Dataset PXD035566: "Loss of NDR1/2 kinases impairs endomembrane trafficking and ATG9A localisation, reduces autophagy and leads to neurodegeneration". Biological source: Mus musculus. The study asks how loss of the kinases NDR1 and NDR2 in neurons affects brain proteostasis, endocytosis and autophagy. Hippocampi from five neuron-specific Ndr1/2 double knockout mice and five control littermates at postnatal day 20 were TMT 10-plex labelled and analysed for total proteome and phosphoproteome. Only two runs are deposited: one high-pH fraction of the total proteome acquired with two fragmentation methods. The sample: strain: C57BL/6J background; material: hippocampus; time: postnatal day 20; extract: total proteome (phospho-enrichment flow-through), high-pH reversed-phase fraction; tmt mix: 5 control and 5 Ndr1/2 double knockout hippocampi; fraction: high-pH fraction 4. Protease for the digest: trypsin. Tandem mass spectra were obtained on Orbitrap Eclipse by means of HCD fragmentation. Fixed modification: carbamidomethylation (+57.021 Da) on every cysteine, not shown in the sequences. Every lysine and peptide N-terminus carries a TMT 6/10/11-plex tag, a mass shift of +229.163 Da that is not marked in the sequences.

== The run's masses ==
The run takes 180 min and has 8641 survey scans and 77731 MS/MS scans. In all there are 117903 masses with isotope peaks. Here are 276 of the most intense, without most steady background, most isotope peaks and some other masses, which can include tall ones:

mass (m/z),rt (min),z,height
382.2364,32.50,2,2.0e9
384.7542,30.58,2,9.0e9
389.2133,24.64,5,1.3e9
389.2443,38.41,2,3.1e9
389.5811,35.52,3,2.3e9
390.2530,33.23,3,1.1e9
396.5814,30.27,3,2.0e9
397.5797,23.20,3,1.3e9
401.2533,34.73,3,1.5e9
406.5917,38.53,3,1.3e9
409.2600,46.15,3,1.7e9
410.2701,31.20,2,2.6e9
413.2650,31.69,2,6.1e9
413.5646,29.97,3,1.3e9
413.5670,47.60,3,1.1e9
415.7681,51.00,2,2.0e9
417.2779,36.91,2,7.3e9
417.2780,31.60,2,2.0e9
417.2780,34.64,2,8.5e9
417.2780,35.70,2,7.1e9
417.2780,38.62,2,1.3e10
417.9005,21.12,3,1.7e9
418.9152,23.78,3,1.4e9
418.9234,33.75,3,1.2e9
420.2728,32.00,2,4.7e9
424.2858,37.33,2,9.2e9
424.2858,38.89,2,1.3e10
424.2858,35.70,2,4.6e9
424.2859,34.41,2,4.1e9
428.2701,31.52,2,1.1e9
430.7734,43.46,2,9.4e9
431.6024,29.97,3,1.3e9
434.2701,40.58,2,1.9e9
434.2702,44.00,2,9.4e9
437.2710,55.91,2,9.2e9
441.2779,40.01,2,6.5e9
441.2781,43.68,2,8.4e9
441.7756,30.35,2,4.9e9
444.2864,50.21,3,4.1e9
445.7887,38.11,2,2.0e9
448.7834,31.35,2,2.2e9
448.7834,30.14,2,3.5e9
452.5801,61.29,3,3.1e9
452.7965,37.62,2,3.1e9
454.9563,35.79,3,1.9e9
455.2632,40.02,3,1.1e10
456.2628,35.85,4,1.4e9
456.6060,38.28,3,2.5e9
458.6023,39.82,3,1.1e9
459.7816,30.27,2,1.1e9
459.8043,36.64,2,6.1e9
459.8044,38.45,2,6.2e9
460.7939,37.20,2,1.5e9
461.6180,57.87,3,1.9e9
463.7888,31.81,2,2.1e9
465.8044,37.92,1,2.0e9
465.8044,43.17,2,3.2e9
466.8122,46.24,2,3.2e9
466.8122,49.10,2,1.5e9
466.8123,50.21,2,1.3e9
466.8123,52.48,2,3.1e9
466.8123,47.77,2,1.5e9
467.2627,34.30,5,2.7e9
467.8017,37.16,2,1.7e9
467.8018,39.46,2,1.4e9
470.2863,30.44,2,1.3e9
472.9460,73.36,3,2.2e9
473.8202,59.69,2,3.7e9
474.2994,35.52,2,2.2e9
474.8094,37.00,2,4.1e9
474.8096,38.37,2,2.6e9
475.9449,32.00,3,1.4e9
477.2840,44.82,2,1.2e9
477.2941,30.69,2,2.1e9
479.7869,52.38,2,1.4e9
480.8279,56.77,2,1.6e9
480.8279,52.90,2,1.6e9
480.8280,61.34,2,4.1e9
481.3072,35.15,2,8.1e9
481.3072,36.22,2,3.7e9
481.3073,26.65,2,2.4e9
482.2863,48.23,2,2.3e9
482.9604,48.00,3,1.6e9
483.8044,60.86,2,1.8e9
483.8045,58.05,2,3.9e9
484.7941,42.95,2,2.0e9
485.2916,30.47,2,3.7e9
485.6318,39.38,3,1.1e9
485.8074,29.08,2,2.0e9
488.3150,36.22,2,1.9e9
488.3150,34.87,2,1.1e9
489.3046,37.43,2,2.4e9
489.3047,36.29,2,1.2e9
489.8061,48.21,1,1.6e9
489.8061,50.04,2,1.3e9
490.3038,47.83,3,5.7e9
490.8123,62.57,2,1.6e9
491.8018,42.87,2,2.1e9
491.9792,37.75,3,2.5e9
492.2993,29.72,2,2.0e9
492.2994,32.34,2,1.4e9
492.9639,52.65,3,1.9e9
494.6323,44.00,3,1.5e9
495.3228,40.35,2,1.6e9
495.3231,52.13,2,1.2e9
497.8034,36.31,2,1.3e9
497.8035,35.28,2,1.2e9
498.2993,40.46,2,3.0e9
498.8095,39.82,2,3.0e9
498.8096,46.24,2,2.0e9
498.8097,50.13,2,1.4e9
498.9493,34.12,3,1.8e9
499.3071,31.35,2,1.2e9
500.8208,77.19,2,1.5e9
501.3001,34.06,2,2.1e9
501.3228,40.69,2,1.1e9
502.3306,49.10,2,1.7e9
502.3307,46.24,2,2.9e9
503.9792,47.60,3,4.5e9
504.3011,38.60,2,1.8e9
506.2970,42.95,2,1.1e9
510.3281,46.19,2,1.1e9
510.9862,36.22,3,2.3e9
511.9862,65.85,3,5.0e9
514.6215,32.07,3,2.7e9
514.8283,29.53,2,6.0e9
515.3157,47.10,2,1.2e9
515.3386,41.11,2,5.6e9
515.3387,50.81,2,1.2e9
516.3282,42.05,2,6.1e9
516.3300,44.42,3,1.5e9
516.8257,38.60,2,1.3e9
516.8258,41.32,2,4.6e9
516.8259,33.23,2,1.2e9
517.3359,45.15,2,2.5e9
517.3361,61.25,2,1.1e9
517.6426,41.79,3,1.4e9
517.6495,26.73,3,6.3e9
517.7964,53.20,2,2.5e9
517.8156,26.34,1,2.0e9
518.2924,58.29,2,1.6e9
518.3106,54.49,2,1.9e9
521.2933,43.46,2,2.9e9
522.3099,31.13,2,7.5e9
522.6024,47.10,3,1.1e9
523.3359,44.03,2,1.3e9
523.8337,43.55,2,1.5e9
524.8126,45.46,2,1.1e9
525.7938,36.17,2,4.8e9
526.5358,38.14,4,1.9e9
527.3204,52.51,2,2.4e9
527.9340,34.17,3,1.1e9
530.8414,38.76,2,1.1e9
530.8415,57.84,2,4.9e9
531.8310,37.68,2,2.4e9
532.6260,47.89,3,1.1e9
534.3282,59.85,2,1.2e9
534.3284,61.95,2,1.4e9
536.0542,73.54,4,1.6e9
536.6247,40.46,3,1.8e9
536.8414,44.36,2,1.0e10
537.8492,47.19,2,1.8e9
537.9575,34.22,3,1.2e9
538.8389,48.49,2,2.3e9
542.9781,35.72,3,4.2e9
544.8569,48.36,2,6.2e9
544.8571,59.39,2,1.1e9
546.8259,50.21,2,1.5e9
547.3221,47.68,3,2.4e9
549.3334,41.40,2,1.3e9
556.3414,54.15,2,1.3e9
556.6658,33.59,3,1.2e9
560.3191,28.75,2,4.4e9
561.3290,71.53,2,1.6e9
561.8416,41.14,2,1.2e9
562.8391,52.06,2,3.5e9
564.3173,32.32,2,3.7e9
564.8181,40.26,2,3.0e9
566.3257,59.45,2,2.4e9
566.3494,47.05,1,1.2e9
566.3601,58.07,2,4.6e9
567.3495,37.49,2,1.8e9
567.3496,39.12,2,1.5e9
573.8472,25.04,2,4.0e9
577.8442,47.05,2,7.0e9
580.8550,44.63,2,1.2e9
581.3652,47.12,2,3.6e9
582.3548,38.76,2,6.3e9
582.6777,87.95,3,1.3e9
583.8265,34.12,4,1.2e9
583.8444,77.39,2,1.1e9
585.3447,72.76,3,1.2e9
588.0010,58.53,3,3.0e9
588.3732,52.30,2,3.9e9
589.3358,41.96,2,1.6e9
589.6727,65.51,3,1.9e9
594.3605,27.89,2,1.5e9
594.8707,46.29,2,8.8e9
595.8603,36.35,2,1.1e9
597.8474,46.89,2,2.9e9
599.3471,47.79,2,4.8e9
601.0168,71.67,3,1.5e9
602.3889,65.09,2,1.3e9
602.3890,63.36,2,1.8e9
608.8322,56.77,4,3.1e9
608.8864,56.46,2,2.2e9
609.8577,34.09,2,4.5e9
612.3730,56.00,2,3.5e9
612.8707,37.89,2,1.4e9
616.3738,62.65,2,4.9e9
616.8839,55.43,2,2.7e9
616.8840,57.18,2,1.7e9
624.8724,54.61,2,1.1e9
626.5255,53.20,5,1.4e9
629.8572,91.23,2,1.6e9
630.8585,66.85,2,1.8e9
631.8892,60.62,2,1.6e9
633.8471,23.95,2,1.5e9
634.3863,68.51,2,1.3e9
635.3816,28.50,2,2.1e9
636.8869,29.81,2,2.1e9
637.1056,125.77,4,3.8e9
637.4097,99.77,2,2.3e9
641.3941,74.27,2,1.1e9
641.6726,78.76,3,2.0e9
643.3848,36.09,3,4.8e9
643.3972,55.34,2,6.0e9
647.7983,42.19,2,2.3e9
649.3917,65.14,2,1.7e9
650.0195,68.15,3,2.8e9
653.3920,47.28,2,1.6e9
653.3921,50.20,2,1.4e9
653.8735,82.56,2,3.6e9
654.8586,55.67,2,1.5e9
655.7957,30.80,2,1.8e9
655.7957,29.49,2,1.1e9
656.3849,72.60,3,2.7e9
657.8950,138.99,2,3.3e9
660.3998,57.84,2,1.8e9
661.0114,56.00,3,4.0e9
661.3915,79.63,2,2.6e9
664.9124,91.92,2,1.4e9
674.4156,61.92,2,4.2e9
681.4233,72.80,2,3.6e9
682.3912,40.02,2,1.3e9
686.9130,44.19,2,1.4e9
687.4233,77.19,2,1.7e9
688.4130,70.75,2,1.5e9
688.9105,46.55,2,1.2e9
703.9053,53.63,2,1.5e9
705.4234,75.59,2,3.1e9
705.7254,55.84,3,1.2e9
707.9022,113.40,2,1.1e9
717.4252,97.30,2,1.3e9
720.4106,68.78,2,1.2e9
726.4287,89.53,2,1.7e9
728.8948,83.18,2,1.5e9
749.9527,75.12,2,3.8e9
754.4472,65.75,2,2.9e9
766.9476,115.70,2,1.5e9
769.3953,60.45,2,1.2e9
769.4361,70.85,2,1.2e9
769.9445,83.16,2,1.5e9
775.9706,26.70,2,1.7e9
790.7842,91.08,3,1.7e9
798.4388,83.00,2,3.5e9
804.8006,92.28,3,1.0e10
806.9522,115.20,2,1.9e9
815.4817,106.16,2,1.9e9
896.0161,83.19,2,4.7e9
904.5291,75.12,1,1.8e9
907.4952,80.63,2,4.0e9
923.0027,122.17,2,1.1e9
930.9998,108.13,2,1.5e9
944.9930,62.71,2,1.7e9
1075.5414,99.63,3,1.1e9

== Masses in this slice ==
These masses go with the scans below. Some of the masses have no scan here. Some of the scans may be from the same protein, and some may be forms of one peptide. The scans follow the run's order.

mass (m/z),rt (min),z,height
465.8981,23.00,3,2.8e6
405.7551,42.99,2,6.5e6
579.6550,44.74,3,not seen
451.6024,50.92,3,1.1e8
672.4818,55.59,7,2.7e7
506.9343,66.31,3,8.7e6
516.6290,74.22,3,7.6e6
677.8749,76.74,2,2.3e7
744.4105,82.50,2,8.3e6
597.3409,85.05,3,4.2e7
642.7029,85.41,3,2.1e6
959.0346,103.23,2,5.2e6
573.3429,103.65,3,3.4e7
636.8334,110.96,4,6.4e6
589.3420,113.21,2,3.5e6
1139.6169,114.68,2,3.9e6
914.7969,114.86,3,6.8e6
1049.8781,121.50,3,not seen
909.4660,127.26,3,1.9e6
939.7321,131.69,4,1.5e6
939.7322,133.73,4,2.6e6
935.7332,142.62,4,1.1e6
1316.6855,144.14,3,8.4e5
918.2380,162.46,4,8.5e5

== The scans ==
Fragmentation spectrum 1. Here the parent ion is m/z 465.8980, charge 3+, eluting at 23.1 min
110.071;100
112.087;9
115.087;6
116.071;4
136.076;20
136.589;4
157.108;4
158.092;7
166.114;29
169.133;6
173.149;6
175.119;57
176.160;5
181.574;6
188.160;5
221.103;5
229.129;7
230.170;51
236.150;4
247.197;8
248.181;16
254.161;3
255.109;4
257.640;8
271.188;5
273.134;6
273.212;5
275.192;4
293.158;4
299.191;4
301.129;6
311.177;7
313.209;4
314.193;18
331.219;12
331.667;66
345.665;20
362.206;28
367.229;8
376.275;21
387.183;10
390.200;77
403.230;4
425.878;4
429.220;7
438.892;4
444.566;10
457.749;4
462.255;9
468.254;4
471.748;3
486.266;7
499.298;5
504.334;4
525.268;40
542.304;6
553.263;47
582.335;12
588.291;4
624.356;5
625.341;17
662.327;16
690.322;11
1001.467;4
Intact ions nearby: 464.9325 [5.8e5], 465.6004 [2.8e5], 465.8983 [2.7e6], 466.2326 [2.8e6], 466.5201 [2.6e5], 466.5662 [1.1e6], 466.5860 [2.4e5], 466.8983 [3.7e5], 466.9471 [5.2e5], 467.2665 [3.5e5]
Proposed sequence: CYHM(ox)IDRR (fairly high, 95%)
Fragment matches: y(1) 175.119, y(2) 331.219, y(2)++ 166.114, b(1) 390.200, b(2) 553.263, b(3) 690.322, b(3)++ 345.665, y(1)-H2O 157.108, y(1)-NH3 158.092, y(2)-H2O 313.209, y(2)-NH3 314.193, y(3)-NH3 429.220, y(4)-NH3 542.304, b(6)-CH4SO 1001.467, a(1) 362.206, a(2) 525.268, a(3) 662.327, prec-CH4SO+++ 444.566, int. YH-CO 273.134, int. YH 301.129, imm. H 110.071, imm. R-NH3 112.087, imm. Y 136.076, whole tag 230.170

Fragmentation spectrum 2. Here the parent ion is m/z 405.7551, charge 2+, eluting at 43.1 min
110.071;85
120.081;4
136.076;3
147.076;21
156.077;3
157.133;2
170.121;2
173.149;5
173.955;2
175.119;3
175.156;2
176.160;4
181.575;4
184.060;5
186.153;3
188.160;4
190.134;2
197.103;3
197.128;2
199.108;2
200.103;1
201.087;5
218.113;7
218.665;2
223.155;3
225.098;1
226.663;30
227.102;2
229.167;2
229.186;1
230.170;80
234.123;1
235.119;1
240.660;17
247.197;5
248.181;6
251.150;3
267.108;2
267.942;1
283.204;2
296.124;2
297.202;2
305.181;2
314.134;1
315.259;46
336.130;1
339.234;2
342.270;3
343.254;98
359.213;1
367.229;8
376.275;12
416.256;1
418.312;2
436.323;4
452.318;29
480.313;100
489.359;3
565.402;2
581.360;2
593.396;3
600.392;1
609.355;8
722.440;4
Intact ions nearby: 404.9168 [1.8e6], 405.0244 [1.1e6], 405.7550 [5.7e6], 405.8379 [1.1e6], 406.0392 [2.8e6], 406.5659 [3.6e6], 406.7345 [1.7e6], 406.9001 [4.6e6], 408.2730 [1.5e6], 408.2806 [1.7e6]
Proposed sequence: no reliable match

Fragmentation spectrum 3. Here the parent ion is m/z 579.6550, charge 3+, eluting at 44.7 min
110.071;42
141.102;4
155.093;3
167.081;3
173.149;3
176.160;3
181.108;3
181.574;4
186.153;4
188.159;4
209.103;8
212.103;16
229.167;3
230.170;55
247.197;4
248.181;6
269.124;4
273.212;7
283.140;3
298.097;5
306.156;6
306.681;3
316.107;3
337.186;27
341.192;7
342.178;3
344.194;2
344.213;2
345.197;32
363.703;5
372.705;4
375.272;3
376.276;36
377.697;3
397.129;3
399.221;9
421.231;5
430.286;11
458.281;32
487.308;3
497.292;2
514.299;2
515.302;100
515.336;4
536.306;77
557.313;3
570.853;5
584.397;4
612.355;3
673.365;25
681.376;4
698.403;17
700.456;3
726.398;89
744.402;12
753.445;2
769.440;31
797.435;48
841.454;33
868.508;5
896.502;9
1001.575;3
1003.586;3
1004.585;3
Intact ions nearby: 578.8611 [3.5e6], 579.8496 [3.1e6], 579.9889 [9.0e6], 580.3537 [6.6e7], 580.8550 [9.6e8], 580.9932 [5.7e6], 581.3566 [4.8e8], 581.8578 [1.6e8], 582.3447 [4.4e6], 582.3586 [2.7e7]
Proposed sequence: DLGPNAVPAHCK (high, 99%)
Fragment matches: y(1) 376.276, y(2) 536.306, y(3) 673.365, y(3)++ 337.186, y(4) 744.402, y(4)++ 372.705, y(5) 841.454, y(5)++ 421.231, b(1) 345.197, b(2) 458.281, b(3) 515.302, b(4) 612.355, b(5) 726.398, b(6) 797.435, b(7) 896.502, b(3)-H2O 497.292, a(2) 430.286, a(3) 487.308, a(5) 698.403, a(6) 769.440, a(7) 868.508, int. AH-CO 181.108, int. AH 209.103, int. PN 212.103, int. GPN 269.124, int. PNA 283.140, int. HC 298.097, int. PAH 306.156, imm. H 110.071, whole tag 230.170

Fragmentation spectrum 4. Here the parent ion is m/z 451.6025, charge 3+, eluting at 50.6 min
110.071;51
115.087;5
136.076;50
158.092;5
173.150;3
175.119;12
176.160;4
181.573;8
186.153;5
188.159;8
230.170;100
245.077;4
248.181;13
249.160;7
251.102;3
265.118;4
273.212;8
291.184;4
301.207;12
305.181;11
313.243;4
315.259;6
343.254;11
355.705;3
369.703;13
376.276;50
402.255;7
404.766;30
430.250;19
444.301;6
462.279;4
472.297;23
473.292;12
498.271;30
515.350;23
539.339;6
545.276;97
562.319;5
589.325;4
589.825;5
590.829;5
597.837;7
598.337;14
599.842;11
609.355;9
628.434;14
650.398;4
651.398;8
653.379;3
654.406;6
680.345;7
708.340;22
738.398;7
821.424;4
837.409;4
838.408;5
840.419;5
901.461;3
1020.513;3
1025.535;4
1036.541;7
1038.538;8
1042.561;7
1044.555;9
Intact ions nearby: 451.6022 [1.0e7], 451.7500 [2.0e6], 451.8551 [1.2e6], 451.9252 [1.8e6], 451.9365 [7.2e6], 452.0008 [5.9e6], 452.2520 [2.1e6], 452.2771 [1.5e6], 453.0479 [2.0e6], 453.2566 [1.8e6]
Proposed sequence: AEDYLRK (high, 99%)
Fragment matches: y(1) 376.276, y(4)++ 404.766, y(5)++ 462.279, b(1) 301.207, b(2) 430.250, b(3) 545.276, b(4) 708.340, b(5) 821.424, y(2)-NH3 515.350, y(3)-NH3 628.434, a(1) 273.212, a(2) 402.255, a(4) 680.345, imm. Y 136.076, whole tag 230.170

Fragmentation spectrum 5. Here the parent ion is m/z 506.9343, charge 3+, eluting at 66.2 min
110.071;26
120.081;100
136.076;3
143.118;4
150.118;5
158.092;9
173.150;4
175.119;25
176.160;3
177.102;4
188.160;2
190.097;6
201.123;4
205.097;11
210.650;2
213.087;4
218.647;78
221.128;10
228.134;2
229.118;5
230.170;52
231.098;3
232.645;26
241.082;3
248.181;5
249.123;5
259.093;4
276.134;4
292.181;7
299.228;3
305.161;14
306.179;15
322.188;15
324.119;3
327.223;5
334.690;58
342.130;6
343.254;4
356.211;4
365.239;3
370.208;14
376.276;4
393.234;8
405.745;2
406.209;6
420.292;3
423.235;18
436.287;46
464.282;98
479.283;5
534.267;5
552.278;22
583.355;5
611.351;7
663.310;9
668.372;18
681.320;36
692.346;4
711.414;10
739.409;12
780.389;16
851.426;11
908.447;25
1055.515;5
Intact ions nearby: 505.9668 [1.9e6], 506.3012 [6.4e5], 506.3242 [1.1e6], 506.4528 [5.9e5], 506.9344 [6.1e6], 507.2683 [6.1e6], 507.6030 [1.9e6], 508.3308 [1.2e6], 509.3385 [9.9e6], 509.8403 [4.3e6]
Proposed sequence: PHFGAVEETFR (high, 99%)
Fragment matches: y(1) 175.119, y(2) 322.188, y(3) 423.235, y(4) 552.278, y(5) 681.320, y(6) 780.389, y(7) 851.426, y(8) 908.447, y(9) 1055.515, b(1) 327.223, b(2) 464.282, b(2)++ 232.645, b(3) 611.351, b(3)++ 306.179, b(4) 668.372, b(4)++ 334.690, b(5) 739.409, b(5)++ 370.208, y(1)-NH3 158.092, y(2)-NH3 305.161, y(3)-NH3 406.209, y(4)-H2O 534.267, y(5)-H2O 663.310, a(1) 299.228, a(2) 436.287, a(3) 583.355, a(5) 711.414, int. FG-CO 177.102, int. VE-CO 201.123, int. FG 205.097, int. ET-H2O 213.087, int. TF-CO 221.128, int. GAV 228.134, int. VE 229.118, int. ET 231.098, int. EE-H2O 241.082, int. TF 249.123, int. EE 259.093, int. FGA 276.134, imm. H 110.071, imm. F 120.081, whole tag 230.170

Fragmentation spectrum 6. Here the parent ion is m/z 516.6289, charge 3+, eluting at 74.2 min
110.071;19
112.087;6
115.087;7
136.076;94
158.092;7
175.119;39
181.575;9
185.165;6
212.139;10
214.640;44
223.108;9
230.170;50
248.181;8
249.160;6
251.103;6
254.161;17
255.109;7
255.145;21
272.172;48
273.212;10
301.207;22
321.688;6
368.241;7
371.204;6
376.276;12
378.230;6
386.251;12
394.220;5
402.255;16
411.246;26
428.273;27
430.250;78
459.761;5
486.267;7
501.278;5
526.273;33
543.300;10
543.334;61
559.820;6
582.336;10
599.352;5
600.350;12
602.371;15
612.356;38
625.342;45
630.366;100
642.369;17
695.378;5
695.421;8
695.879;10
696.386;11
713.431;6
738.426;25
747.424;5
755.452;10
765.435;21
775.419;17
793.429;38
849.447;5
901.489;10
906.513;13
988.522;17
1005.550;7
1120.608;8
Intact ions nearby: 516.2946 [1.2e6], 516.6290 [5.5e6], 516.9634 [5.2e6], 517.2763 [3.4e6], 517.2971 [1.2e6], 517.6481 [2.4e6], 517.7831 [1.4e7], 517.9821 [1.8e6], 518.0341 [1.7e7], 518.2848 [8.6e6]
Proposed sequence: AELSYLVDRPR (high, 99%)
Fragment matches: y(1) 175.119, y(2) 272.172, y(3) 428.273, y(3)++ 214.640, y(4) 543.300, y(5) 642.369, y(5)++ 321.688, y(6) 755.452, y(6)++ 378.230, y(7)++ 459.761, y(8) 1005.550, y(9)++ 559.820, b(1) 301.207, b(2) 430.250, b(3) 543.334, b(4) 630.366, b(5) 793.429, b(6) 906.513, b(8) 1120.608, y(1)-NH3 158.092, y(2)-H2O 254.161, y(2)-NH3 255.145, y(3)-NH3 411.246, y(4)-NH3 526.273, y(5)-NH3 625.342, y(6)-NH3 738.426, y(7)-NH3 901.489, y(8)-NH3 988.522, b(4)-H2O 612.356, b(5)-H2O 775.419, a(1) 273.212, a(2) 402.255, a(4) 602.371, a(5) 765.435, int. SY-CO 223.108, int. SY 251.103, int. VDR 371.204, imm. R-NH3 112.087, imm. Y 136.076, whole tag 230.170

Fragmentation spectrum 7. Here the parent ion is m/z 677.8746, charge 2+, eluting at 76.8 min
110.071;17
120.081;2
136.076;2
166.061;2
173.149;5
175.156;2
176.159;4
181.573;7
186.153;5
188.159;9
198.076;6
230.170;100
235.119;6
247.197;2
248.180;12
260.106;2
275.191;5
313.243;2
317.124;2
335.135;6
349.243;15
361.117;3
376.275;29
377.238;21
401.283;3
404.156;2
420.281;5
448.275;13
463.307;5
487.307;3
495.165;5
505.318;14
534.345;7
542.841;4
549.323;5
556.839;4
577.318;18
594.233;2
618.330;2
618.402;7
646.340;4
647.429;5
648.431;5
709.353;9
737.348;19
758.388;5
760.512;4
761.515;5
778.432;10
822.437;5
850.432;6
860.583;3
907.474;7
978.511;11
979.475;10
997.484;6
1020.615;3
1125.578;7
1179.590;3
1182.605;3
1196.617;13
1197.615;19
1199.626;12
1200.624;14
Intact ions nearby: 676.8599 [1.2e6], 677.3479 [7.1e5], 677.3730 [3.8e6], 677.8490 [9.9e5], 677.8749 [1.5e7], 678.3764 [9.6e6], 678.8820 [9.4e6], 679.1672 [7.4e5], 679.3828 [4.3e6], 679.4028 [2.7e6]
Proposed sequence: FAECLEK (high, 99%)
Fragment matches: y(1) 376.275, y(2) 505.318, y(3) 618.402, y(4) 778.432, y(5) 907.474, y(6) 978.511, b(1) 377.238, b(2) 448.275, b(3) 577.318, b(4) 737.348, b(5) 850.432, b(6) 979.475, y(2)-H2O 487.307, a(1) 349.243, a(2) 420.281, a(3) 549.323, a(4) 709.353, a(5) 822.437, int. AEC 361.117, imm. F 120.081, whole tag 230.170

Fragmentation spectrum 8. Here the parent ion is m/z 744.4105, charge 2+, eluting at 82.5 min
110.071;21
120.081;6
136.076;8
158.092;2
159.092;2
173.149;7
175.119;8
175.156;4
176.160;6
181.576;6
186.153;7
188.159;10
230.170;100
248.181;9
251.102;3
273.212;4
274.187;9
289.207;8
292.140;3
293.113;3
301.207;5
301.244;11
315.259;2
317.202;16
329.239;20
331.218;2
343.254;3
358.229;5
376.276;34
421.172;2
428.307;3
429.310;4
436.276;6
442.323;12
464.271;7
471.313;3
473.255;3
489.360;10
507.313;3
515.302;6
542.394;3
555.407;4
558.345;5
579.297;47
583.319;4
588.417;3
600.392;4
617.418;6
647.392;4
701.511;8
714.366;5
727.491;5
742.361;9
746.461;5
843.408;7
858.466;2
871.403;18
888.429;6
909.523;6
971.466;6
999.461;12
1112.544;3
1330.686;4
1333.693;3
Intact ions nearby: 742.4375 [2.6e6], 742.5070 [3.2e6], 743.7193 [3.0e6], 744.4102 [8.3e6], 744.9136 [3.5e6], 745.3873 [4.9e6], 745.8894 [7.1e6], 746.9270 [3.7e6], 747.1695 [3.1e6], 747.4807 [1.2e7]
Proposed sequence: SFDYEQIK (high, 99%)
Fragment matches: y(1) 376.276, y(2) 489.360, y(3) 617.418, y(4) 746.461, y(5) 909.523, b(1) 317.202, b(2) 464.271, b(3) 579.297, b(4) 742.361, b(5) 871.403, b(6) 999.461, b(7) 1112.544, y(3)-NH3 600.392, a(1) 289.207, a(2) 436.276, a(4) 714.366, a(5) 843.408, a(6) 971.466, int. YEQ 421.172, imm. F 120.081, imm. Y 136.076, whole tag 230.170

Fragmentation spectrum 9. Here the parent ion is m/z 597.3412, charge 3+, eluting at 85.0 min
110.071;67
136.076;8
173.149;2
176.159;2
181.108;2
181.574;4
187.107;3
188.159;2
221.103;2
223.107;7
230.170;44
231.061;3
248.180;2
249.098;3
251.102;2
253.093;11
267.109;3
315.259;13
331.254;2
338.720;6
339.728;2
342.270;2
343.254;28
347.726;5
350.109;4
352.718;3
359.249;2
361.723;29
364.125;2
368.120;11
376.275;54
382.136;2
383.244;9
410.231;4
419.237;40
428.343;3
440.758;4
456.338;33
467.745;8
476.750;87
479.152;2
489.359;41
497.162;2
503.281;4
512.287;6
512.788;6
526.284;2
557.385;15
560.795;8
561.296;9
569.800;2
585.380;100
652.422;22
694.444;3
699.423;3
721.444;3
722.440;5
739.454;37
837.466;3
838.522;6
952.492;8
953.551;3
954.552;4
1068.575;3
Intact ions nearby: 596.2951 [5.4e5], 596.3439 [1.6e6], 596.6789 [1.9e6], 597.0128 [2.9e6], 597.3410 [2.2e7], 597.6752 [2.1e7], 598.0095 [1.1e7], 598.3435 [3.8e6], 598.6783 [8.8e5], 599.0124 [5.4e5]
Proposed sequence: ILEHDDVSYLK (high, 99%)
Fragment matches: y(1) 376.275, y(2) 489.359, y(3) 652.422, y(4) 739.454, y(5) 838.522, y(6) 953.551, y(7) 1068.575, b(1) 343.254, b(2) 456.338, b(3) 585.380, b(4) 722.440, b(4)++ 361.723, b(5) 837.466, b(5)++ 419.237, b(6) 952.492, b(6)++ 476.750, b(7)++ 526.284, b(8)++ 569.800, y(1)-NH3 359.249, y(4)-H2O 721.444, b(4)-H2O++ 352.718, b(5)-H2O++ 410.231, b(6)-H2O++ 467.745, b(8)-H2O++ 560.795, a(1) 315.259, a(2) 428.343, a(3) 557.385, a(4) 694.444, int. VS 187.107, int. SY-CO 223.107, int. DD 231.061, int. EH-H2O 249.098, int. SY 251.102, int. HD 253.093, int. EH 267.109, int. EHD-H2O 364.125, int. HDD 368.120, int. EHD 382.136, int. EHDD 497.162, imm. H 110.071, imm. Y 136.076, whole tag 230.170, b(8)-H2O++ iso1 561.296

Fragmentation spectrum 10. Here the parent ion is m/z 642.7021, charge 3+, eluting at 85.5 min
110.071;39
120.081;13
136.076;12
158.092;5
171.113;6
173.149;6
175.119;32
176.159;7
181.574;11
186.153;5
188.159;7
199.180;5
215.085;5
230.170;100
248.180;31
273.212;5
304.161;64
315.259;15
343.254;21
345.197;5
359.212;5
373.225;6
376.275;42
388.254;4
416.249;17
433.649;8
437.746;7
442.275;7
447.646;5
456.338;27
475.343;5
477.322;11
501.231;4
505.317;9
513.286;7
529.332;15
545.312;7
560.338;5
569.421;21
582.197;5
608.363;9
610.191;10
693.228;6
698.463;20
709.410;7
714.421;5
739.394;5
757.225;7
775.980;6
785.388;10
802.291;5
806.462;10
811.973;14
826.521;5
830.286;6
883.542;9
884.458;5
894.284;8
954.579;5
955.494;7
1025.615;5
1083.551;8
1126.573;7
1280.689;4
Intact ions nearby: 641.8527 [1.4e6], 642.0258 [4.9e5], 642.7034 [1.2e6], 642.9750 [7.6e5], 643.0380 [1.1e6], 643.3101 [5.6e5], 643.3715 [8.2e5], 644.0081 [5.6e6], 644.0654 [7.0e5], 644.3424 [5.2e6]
Proposed sequence: LLLEQGAAVNLRDER (high, 99%)
Fragment matches: y(1) 175.119, y(2) 304.161, b(1) 343.254, b(2) 456.338, b(3) 569.421, b(4) 698.463, b(5) 826.521, b(6) 883.542, b(7) 954.579, b(8) 1025.615, b(13)++ 811.973, y(1)-NH3 158.092, y(6)-NH3 785.388, y(7)-NH3 884.458, y(8)-NH3 955.494, y(10)-NH3 1083.551, a(1) 315.259, whole tag 230.170

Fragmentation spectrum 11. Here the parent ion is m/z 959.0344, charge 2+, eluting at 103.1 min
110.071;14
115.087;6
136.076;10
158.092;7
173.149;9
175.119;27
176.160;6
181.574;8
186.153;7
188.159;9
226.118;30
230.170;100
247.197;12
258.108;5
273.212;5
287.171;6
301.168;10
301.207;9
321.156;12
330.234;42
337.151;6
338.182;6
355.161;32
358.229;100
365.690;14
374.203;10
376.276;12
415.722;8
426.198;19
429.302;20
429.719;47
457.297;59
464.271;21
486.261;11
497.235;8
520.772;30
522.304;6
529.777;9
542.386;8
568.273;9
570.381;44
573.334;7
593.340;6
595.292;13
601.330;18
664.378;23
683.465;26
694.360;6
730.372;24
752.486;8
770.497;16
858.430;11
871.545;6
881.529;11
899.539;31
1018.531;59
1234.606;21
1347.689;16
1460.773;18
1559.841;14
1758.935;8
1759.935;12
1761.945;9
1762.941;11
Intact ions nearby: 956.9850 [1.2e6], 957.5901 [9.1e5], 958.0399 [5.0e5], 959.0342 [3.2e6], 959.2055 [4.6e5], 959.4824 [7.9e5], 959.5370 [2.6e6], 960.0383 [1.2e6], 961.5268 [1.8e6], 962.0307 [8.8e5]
Proposed sequence: QVLLSEPQEAAALYR (high, 99%)
Fragment matches: y(1) 175.119, y(2) 338.182, y(4) 522.304, y(5) 593.340, y(6) 664.378, y(9) 1018.531, y(11) 1234.606, y(12) 1347.689, y(13) 1460.773, y(14) 1559.841, b(1) 358.229, b(2) 457.297, b(3) 570.381, b(4) 683.465, b(5) 770.497, b(6) 899.539, y(1)-NH3 158.092, y(2)-NH3 321.156, b(5)-H2O 752.486, b(6)-H2O 881.529, a(1) 330.234, a(2) 429.302, a(3) 542.386, a(6) 871.545, int. PQ 226.118, int. QE 258.108, int. EPQ-H2O 337.151, int. EPQ 355.161, int. PQEA 426.198, int. PQEAA 497.235, int. PQEAAA 568.273, imm. Y 136.076, whole tag 230.170

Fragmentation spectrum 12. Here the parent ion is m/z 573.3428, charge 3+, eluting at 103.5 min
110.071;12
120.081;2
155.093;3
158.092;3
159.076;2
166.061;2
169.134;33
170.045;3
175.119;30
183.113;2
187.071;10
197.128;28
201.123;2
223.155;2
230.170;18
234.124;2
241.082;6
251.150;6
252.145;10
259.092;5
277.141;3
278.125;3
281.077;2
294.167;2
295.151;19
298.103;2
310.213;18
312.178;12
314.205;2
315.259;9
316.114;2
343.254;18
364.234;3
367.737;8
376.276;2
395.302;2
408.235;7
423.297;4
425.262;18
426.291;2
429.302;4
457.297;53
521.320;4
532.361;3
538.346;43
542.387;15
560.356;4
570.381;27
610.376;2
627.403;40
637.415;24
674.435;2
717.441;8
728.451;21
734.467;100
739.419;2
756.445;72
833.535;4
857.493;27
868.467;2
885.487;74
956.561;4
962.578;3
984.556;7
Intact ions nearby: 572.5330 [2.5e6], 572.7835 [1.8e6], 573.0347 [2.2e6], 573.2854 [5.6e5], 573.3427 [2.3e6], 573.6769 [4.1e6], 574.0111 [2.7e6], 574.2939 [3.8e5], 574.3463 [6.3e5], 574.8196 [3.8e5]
Proposed sequence: LNLGEEVPVIIHR (high, 99%)
Fragment matches: y(1) 175.119, y(2) 312.178, y(3) 425.262, y(4) 538.346, y(5) 637.415, y(6) 734.467, y(6)++ 367.737, y(7) 833.535, y(8) 962.578, b(1) 343.254, b(2) 457.297, b(3) 570.381, b(4) 627.403, b(5) 756.445, b(6) 885.487, b(7) 984.556, y(1)-NH3 158.092, y(2)-H2O 294.167, y(2)-NH3 295.151, y(3)-NH3 408.235, y(4)-NH3 521.320, y(6)-NH3 717.441, b(4)-NH3 610.376, b(5)-NH3 739.419, b(6)-NH3 868.467, a(1) 315.259, a(2) 429.302, a(3) 542.387, a(5) 728.451, a(6) 857.493, a(7) 956.561, int. GE-CO 159.076, int. VP-CO 169.134, int. GE 187.071, int. VP 197.128, int. IH-CO 223.155, int. EE-H2O 241.082, int. IH 251.150, int. EE 259.092, int. GEE-H2O 298.103, int. PVI 310.213, int. GEE 316.114, int. IIH 364.234, int. PVII 423.297, int. PVIIH 560.356, imm. H 110.071, whole tag 230.170

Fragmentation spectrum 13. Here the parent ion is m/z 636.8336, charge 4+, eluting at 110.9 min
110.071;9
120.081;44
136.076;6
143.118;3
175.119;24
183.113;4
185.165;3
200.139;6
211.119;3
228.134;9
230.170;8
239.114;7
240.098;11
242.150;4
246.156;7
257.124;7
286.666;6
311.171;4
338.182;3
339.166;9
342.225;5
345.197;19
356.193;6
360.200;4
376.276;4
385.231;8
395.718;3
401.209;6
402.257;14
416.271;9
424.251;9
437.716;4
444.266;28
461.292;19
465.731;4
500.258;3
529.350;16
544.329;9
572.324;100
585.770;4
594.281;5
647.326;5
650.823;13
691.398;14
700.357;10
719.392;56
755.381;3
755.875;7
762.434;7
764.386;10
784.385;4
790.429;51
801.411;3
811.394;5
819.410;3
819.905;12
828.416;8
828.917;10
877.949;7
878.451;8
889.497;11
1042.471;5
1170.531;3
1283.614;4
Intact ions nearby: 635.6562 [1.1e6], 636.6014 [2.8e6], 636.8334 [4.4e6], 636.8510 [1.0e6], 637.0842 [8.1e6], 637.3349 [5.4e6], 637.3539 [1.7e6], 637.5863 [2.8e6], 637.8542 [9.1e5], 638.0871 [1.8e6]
Proposed sequence: DVQFAVQQVLQEEHFDARR (high, 99%)
Fragment matches: y(1) 175.119, y(3) 402.257, y(6) 801.411, y(6)++ 401.209, y(7)++ 465.731, y(9)++ 594.281, y(10)++ 650.823, y(11)++ 700.357, y(12)++ 764.386, y(13)++ 828.416, y(14)++ 877.949, b(1) 345.197, b(2) 444.266, b(3) 572.324, b(4) 719.392, b(5) 790.429, b(6) 889.497, y(3)-NH3 385.231, y(4)-NH3 500.258, y(5)-NH3 647.326, y(6)-NH3 784.385, y(8)-NH3 1042.471, y(9)-NH3 1170.531, y(9)-NH3++ 585.770, y(10)-NH3 1283.614, y(12)-H2O++ 755.381, y(12)-NH3++ 755.875, y(13)-H2O++ 819.410, y(13)-NH3++ 819.905, a(2) 416.271, a(3) 544.329, a(4) 691.398, a(5) 762.434, int. VQ-CO 200.139, int. VQ 228.134, int. LQ 242.150, int. QQ 257.124, int. VQQ 356.193, imm. H 110.071, imm. F 120.081, whole tag 230.170, y(13)++ iso1 828.917, y(14)++ iso1 878.451

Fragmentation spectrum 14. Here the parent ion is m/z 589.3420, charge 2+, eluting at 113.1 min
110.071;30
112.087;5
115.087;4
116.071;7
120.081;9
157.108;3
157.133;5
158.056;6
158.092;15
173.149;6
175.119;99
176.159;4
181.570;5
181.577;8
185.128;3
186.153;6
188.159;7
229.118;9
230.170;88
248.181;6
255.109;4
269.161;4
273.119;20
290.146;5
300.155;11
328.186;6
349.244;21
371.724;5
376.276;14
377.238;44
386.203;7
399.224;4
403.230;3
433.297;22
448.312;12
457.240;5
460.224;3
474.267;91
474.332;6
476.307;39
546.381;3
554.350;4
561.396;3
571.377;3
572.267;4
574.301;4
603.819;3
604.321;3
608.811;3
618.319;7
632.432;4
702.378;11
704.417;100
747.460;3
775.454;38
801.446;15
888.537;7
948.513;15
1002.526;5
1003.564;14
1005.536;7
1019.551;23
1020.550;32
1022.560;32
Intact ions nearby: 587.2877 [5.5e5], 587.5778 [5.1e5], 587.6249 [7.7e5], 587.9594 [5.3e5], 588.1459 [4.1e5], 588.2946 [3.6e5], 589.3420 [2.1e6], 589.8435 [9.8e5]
Proposed sequence: FVLDALDR (high, 99%)
Fragment matches: y(1) 175.119, y(2) 290.146, y(3) 403.230, y(4) 474.267, y(6) 702.378, y(7) 801.446, b(1) 377.238, b(2) 476.307, b(4) 704.417, b(5) 775.454, b(6) 888.537, b(7) 1003.564, y(1)-H2O 157.108, y(1)-NH3 158.092, y(2)-NH3 273.119, y(3)-NH3 386.203, y(4)-NH3 457.240, y(5)-NH3 572.267, b(3)-H2O 571.377, a(1) 349.244, a(2) 448.312, a(3) 561.396, a(5) 747.460, int. AL-CO 157.133, int. AL 185.128, int. LD 229.118, int. LDA 300.155, int. VLD 328.186, int. VLDA 399.224, imm. R-NH3 112.087, imm. F 120.081, whole tag 230.170

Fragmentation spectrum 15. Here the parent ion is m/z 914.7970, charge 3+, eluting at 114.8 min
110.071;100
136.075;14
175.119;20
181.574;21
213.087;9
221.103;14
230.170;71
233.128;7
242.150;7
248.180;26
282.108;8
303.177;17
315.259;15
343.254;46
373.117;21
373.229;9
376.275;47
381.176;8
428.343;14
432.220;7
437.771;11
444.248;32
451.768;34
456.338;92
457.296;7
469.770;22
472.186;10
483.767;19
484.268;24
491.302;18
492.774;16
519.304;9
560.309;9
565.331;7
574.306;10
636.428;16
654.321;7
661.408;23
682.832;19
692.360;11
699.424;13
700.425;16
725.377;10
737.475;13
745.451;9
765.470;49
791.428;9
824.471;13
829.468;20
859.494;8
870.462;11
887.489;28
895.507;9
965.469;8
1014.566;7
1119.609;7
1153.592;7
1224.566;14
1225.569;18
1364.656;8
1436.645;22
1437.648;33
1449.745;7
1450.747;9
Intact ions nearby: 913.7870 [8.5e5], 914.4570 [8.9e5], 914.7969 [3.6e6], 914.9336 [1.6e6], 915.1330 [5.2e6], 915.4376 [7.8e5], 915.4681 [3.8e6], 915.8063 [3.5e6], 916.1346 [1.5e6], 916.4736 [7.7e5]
Proposed sequence: LIPM(ox)EHVQLPDCVLQYEEQR (high, 99%)
Fragment matches: y(1) 175.119, y(2) 303.177, y(3) 432.220, y(7) 965.469, y(9) 1224.566, y(11) 1436.645, b(1) 343.254, b(2) 456.338, b(4) 700.425, b(5) 829.468, b(6)++ 483.767, b(4)-CH4SO 636.428, b(5)-CH4SO 765.470, a(1) 315.259, a(2) 428.343, int. PDC 373.117, int. PDCV 472.186, imm. H 110.071, imm. Y 136.075, whole tag 230.170, y(9) iso1 1225.569, y(11) iso1 1437.648
Probable co-eluting peptide: RSGSGVNPYCGLIEEAYGLDK [z=3] - y(1) 376.275, y(2) 491.302, y(4) 661.408, y(5) 824.471, b(7) 887.489, y(6) 895.507, y(8) 1153.592, b(11) 1364.656

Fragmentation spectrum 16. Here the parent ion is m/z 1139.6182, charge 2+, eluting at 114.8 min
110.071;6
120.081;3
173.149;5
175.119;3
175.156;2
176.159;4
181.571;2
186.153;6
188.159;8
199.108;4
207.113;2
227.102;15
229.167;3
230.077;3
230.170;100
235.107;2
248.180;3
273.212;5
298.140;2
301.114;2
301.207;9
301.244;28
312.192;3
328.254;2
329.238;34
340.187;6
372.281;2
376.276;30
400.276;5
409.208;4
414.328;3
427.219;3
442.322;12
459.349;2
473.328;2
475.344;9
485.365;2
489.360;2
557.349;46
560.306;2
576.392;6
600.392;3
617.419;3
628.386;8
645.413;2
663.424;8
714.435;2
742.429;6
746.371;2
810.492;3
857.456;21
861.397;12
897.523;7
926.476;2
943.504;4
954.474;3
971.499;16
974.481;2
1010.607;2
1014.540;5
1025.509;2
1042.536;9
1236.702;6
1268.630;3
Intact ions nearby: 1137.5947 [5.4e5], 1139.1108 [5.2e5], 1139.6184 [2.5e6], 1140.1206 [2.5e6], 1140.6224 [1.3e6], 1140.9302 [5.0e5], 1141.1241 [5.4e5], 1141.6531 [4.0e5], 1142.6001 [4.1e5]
Proposed sequence: VLDANDNAPEISFSTVK (high, 99%)
Fragment matches: y(1) 376.276, y(2) 475.344, y(3) 576.392, y(4) 663.424, y(5) 810.492, y(6) 897.523, y(7) 1010.607, y(9) 1236.702, b(1) 329.238, b(2) 442.322, b(3) 557.349, b(4) 628.386, b(5) 742.429, b(6) 857.456, b(7) 971.499, b(8) 1042.536, b(10) 1268.630, y(4)-H2O 645.413, b(7)-NH3 954.474, b(8)-NH3 1025.509, a(1) 301.244, a(2) 414.328, a(4) 600.392, a(5) 714.435, a(7) 943.504, a(8) 1014.540, int. PE-CO 199.108, int. SF-CO 207.113, int. PE 227.102, int. ND 230.077, int. SF 235.107, int. APE 298.140, int. DAN 301.114, int. PEI 340.187, int. PEIS 427.219, imm. F 120.081, whole tag 230.170
Probable co-eluting peptide: AVCGEDLPPLTYDQLK [z=2] - b(2) 400.276, y(2) 489.360, b(3) 560.306, y(3) 617.419, b(5) 746.371, b(6) 861.397, b(7) 974.481

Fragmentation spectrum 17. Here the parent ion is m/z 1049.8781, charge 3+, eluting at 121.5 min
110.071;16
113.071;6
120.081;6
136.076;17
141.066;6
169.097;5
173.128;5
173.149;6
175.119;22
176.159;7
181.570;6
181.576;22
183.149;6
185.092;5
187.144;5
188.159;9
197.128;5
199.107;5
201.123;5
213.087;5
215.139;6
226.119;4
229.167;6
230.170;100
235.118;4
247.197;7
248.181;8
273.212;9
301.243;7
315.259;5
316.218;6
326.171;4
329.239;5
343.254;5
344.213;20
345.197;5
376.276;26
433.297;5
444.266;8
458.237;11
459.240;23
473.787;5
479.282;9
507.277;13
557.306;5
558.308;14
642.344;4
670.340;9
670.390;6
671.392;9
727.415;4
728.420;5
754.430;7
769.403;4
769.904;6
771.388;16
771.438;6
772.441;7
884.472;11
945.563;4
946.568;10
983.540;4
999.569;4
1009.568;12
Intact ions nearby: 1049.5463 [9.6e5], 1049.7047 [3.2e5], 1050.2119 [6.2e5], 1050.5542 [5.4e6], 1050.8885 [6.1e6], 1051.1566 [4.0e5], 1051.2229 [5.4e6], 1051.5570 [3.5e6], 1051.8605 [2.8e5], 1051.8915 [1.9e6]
Proposed sequence: NYYTIVTEAPLDREAGDSYTLTVVAR with an M+1 precursor (fairly high, 90%)
Fragment matches: y(1) 175.119, y(9) 1009.568, y(14)++ 769.403, b(1) 344.213, b(2) 507.277, b(3) 670.340, b(4) 771.388, b(5) 884.472, b(6) 983.540, a(1) 316.218, a(2) 479.282, a(3) 642.344, int. PLD 326.171, imm. Y 136.076, whole tag 230.170, y(14)++ iso1 769.904

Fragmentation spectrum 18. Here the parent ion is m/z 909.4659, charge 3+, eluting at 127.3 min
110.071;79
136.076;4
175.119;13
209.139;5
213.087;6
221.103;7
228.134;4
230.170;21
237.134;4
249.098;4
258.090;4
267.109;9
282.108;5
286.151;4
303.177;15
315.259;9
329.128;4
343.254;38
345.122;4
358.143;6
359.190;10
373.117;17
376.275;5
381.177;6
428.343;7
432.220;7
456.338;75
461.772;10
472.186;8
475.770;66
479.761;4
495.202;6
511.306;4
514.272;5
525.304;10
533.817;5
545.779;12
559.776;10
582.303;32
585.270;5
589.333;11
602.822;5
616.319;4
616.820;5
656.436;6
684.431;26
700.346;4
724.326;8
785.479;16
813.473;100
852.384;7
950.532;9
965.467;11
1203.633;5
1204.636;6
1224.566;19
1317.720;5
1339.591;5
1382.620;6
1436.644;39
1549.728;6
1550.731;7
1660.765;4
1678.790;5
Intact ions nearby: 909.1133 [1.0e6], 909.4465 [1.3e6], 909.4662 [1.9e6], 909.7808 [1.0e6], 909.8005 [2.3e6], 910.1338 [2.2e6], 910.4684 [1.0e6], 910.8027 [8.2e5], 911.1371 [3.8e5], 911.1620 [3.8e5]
Relative to scan 15, the neutral mass is about 15.99 Da lighter. Recurring here: scan 15's b(1), b(2), y(1), y(2), y(3), y(7), y(9) and y(11). Shifted by that mass, divided by the ion's charge: scan 15's b(4) to 684.431, b(5) to 813.473, b(6)++ to 475.770.
Proposed sequence: LIPMEHVQLPDCVLQYEEQR (high, 99%)
Fragment matches: y(1) 175.119, y(2) 303.177, y(3) 432.220, y(5) 724.326, y(6) 852.384, y(7) 965.467, y(9) 1224.566, y(10) 1339.591, y(11) 1436.644, y(12) 1549.728, b(1) 343.254, b(2) 456.338, b(4) 684.431, b(5) 813.473, b(6) 950.532, b(6)++ 475.770, b(7)++ 525.304, b(8)++ 589.333, y(2)-NH3 286.151, y(13)-NH3 1660.765, a(1) 315.259, a(2) 428.343, a(4) 656.436, a(5) 785.479, int. HV-CO 209.139, int. PD 213.087, int. VQ 228.134, int. HV 237.134, int. EH-H2O 249.098, int. EH 267.109, int. PME 358.143, int. PDC 373.117, int. PDCV 472.186, int. PMEH 495.202, int. PDCVL 585.270, imm. H 110.071, imm. Y 136.076, whole tag 230.170, y(12) iso1 1550.731

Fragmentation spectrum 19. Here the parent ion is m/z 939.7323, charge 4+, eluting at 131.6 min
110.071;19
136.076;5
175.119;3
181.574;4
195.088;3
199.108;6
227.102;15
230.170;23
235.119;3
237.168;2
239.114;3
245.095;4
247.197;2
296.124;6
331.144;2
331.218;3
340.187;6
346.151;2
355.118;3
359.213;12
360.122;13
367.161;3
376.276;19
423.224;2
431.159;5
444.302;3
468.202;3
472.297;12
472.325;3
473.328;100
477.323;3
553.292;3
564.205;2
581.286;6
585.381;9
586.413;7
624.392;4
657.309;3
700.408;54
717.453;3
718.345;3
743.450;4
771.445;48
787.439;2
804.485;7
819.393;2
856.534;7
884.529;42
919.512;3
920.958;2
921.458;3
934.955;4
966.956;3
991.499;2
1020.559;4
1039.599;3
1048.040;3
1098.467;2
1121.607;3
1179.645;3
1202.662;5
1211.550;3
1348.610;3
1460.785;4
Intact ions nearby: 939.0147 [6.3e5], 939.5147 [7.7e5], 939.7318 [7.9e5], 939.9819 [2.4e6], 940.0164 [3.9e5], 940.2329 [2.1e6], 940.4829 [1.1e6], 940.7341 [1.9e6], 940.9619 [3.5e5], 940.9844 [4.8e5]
Proposed sequence: ELLDALPM(ox)DAYTHGCILHPELTTDSMIPK (high, 99%)
Fragment matches: y(1) 376.276, y(2) 473.328, y(2)++ 237.168, y(3) 586.413, y(4) 717.453, y(5) 804.485, y(6) 919.512, y(7) 1020.559, y(8) 1121.607, y(11) 1460.785, b(1) 359.213, b(2) 472.297, b(3) 585.381, b(4) 700.408, b(5) 771.445, b(6) 884.529, b(15)++ 966.956, b(9)-CH4SO 1179.645, a(1) 331.218, a(2) 444.302, a(5) 743.450, a(6) 856.534, int. HG 195.088, int. PE-CO 199.108, int. PE 227.102, int. HP 235.119, int. TH 239.114, int. PM(ox) 245.095, int. GCI 331.144, int. PEL 340.187, int. HGC 355.118, int. PM(ox)D 360.122, int. PM(ox)DA 431.159, int. HGCI 468.202, int. PELTTD 657.309, imm. H 110.071, imm. Y 136.076, whole tag 230.170

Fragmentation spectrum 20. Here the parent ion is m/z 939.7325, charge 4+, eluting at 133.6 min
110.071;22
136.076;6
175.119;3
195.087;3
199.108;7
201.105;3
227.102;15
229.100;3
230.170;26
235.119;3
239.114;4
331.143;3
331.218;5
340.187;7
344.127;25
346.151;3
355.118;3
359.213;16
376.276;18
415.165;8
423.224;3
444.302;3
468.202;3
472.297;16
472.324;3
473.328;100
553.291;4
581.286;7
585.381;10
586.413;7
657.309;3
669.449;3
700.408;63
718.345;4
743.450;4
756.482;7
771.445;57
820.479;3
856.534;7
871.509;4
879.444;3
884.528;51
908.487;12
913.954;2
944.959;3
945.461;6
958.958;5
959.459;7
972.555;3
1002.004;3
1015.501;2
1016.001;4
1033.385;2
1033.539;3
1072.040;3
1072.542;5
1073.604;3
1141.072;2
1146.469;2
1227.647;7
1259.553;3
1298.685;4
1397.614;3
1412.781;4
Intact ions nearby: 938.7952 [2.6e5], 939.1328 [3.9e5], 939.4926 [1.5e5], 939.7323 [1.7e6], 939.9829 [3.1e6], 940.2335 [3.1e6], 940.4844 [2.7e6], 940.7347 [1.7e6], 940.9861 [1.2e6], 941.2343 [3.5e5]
The same precursor as scan 19, but 2 min later. A modification may sit on another residue here, which would move the fragments between the two sites. The peaks in common include that scan's b(2), b(3), b(4), b(5), b(6), y(1), y(2) and y(3).
Proposed sequence: ELLDALPMDAYTHGCILHPELTTDSM(ox)IPK (high, 99%)
Fragment matches: y(1) 376.276, y(2) 473.328, y(3) 586.413, y(5) 820.479, b(1) 359.213, b(2) 472.297, b(3) 585.381, b(4) 700.408, b(5) 771.445, b(6) 884.528, b(9) 1227.647, b(10) 1298.685, b(15)++ 958.958, b(16)++ 1015.501, b(17)++ 1072.040, y(4)-CH4SO 669.449, y(5)-CH4SO 756.482, y(6)-CH4SO 871.509, y(7)-CH4SO 972.555, y(8)-CH4SO 1073.604, y(11)-CH4SO 1412.781, a(1) 331.218, a(2) 444.302, a(5) 743.450, a(6) 856.534, int. HG 195.087, int. PE-CO 199.108, int. PM-CO 201.105, int. PE 227.102, int. PM 229.100, int. HP 235.119, int. TH 239.114, int. GCI 331.143, int. PEL 340.187, int. PMD 344.127, int. HGC 355.118, int. PMDA 415.165, int. HGCI 468.202, int. PELTTD 657.309, imm. H 110.071, imm. Y 136.076, whole tag 230.170, b(15)++ iso1 959.459, b(16)++ iso1 1016.001, b(17)++ iso1 1072.542

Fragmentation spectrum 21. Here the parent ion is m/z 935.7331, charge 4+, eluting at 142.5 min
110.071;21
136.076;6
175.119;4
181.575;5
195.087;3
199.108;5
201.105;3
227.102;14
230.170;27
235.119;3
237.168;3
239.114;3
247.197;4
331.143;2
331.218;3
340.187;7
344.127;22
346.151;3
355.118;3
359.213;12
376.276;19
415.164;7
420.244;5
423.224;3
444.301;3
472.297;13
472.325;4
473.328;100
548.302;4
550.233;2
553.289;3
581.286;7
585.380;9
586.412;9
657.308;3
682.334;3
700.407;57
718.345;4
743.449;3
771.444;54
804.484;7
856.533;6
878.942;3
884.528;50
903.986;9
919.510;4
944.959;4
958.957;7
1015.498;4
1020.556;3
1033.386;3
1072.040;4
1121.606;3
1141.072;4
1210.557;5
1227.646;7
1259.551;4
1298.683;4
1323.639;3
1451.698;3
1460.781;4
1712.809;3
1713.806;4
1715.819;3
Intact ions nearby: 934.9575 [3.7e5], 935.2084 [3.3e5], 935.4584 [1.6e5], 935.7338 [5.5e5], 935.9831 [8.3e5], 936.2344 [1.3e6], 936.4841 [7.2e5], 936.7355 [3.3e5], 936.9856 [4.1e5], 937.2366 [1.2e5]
Compared with scan 19, this peptide measures about 16.00 Da lighter. Shared peaks include that scan's y(2), y(2)++, y(3), y(5), y(6), y(7), y(8) and y(11). Shifted by that mass, divided by the ion's charge: scan 19's b(15)++ to 958.957.
Proposed sequence: ELLDALPMDAYTHGCILHPELTTDSMIPK (high, 99%)
Fragment matches: y(1) 376.276, y(2) 473.328, y(2)++ 237.168, y(3) 586.412, y(5) 804.484, y(6) 919.510, y(7) 1020.556, y(8) 1121.606, y(11) 1460.781, b(1) 359.213, b(2) 472.297, b(3) 585.380, b(4) 700.407, b(5) 771.444, b(6) 884.528, b(9) 1227.646, b(10) 1298.683, b(14)++ 878.942, b(15)++ 958.957, b(16)++ 1015.498, b(17)++ 1072.040, a(1) 331.218, a(2) 444.301, a(5) 743.449, a(6) 856.533, int. HG 195.087, int. PE-CO 199.108, int. PE 227.102, int. HP 235.119, int. TH 239.114, int. GCI 331.143, int. PEL 340.187, int. PMD 344.127, int. HGC 355.118, int. PMDA 415.164, int. PELTTD 657.308, imm. H 110.071, imm. Y 136.076, whole tag 230.170

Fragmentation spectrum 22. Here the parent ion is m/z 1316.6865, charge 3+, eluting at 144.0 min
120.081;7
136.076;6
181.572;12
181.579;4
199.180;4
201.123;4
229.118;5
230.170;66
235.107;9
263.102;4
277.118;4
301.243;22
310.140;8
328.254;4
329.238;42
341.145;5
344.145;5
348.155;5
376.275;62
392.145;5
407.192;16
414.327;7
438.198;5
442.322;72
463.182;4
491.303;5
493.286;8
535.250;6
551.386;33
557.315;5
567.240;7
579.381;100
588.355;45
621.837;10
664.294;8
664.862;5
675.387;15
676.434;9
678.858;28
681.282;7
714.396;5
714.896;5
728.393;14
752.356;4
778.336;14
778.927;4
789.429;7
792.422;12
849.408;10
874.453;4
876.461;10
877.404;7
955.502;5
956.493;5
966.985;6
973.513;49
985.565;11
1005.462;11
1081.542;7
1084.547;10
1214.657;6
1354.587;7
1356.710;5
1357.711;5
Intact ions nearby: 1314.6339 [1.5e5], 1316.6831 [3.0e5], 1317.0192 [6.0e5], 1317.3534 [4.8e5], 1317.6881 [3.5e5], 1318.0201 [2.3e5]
Proposed sequence: VLHPPPDQENVQYADLDFEAILLQPSNSPDK (high, 99%)
Fragment matches: y(1) 376.275, y(2) 491.303, y(3) 588.355, y(4) 675.387, y(5) 789.429, y(6) 876.461, y(7) 973.513, y(9) 1214.657, b(1) 329.238, b(2) 442.322, b(3) 579.381, b(4) 676.434, b(7) 985.565, b(7)++ 493.286, b(8)++ 557.315, b(9)++ 621.837, b(10) 1356.710, b(10)++ 678.858, b(11)++ 728.393, b(12)++ 792.422, b(15)++ 966.985, y(7)-H2O 955.502, y(7)-NH3 956.493, y(8)-NH3 1084.547, a(1) 301.243, a(2) 414.327, a(3) 551.386, int. DL-CO 201.123, int. DL 229.118, int. YA 235.107, int. DF 263.102, int. FE 277.118, int. PPD 310.140, int. PDQ 341.145, int. DLD 344.145, int. FEA 348.155, int. DFE 392.145, int. PPPD 407.192, int. PPDQ 438.198, int. DFEA 463.182, int. PPPDQ 535.250, int. PPDQE 567.240, int. PPPDQE 664.294, int. PPDQEN 681.282, imm. F 120.081, imm. Y 136.076, whole tag 230.170, b(10) iso1 1357.711

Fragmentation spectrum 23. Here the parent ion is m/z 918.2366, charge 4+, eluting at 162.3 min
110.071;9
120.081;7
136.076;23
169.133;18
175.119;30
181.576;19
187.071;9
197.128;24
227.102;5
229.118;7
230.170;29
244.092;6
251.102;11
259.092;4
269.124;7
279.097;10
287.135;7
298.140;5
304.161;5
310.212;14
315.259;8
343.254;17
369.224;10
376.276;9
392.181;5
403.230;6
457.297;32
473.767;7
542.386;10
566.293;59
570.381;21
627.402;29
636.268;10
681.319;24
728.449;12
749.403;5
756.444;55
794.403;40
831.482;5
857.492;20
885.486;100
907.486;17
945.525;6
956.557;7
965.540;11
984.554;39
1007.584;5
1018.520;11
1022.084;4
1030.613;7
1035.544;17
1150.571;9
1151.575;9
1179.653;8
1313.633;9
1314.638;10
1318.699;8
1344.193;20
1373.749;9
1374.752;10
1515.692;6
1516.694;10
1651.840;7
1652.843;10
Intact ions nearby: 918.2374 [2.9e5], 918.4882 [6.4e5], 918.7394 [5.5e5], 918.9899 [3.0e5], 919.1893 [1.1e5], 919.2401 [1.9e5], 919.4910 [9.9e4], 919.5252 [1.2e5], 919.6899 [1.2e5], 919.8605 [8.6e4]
Against scan 12, the neutral mass is about 1951.91 Da heavier. Shared peaks include that scan's b(1), b(2), b(3), b(4), b(5), b(6), b(7) and y(1).
Proposed sequence: LNLGEEVPVIIHRDNIISDYDQIIDYVER (high, 99%)
Fragment matches: y(1) 175.119, y(2) 304.161, y(3) 403.230, y(4) 566.293, y(5) 681.319, y(6) 794.403, y(7) 907.486, y(8) 1035.544, y(9) 1150.571, y(10) 1313.633, y(12) 1515.692, b(1) 343.254, b(2) 457.297, b(3) 570.381, b(4) 627.402, b(5) 756.444, b(6) 885.486, b(7) 984.554, y(2)-NH3 287.135, y(8)-NH3 1018.520, a(1) 315.259, a(3) 542.386, a(5) 728.449, a(6) 857.492, a(7) 956.557, int. VP-CO 169.133, int. GE 187.071, int. VP 197.128, int. EV 229.118, int. DQ 244.092, int. DY-CO 251.102, int. EE 259.092, int. DY 279.097, int. PVI 310.212, int. IDY 392.181, imm. H 110.071, imm. Y 136.076, whole tag 230.170, y(9) iso1 1151.575, y(10) iso1 1314.638, y(12) iso1 1516.694

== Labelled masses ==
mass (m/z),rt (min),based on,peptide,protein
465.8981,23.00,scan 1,CYHM(ox)IDRR,Atcay
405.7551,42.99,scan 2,unlabelled,-
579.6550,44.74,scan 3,DLGPNAVPAHCK,Pcdh10
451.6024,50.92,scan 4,AEDYLRK,Nemf
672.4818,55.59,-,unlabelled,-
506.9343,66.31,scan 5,PHFGAVEETFR,Hsdl2
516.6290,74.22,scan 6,AELSYLVDRPR,Pcdh10
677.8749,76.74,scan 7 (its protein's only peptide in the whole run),FAECLEK,Srrm1 (rests on one peptide)
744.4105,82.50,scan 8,SFDYEQIK,Pcdh10
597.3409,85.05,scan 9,ILEHDDVSYLK,Gdap1l1
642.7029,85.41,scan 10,LLLEQGAAVNLRDER,Ankrd63
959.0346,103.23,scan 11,QVLLSEPQEAAALYR,Apeh
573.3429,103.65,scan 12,LNLGEEVPVIIHR,Gdap1l1
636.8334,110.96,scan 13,DVQFAVQQVLQEEHFDARR,Apeh
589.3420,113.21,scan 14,FVLDALDR,Ankrd63
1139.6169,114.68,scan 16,VLDANDNAPEISFSTVK,Pcdh10
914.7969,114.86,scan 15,LIPM(ox)EHVQLPDCVLQYEEQR,Atcay
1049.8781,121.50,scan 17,NYYTIVTEAPLDREAGDSYTLTVVAR with an M+1 precursor,Pcdh10
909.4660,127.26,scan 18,LIPMEHVQLPDCVLQYEEQR,Atcay
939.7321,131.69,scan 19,ELLDALPM(ox)DAYTHGCILHPELTTDSMIPK,Gdap1l1
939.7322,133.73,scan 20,ELLDALPMDAYTHGCILHPELTTDSM(ox)IPK,Gdap1l1
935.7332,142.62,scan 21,ELLDALPMDAYTHGCILHPELTTDSMIPK,Gdap1l1
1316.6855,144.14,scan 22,VLHPPPDQENVQYADLDFEAILLQPSNSPDK,Apeh
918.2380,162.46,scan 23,LNLGEEVPVIIHRDNIISDYDQIIDYVER,Gdap1l1

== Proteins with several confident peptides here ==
- Scans 1, 15 and 18: 2 peptides of Caytaxin (Atcay, Q8BHE3). These scans cover residues 253-260 and 308-327 of its 372 residues.
- Scans 3, 6, 8, 16 and 17: 5 peptides of MKIAA1400 protein (Pcdh10, Q80TE2). These scans cover residues 390-401, 406-422, 469-494, 588-595 and 941-951 of its 1098 residues.
- Scans 9, 12, 19, 20, 21 and 23: 4 peptides of Ganglioside-induced differentiation-associated protein 1-like 1 (Gdap1l1, Q8VE33). These scans cover residues 95-123, 150-178 and 221-231 of its 370 residues.
- Scans 10 and 14: 2 peptides of Ankyrin repeat domain-containing protein 63 (Ankrd63, A2ARS0). These scans cover residues 30-37 and 69-83 of its 390 residues.
- Scans 11, 13 and 22: 3 peptides of Acylamino-acid-releasing enzyme (Apeh, Q8R146). These scans cover residues 4-18, 467-497 and 562-580 of its 732 residues.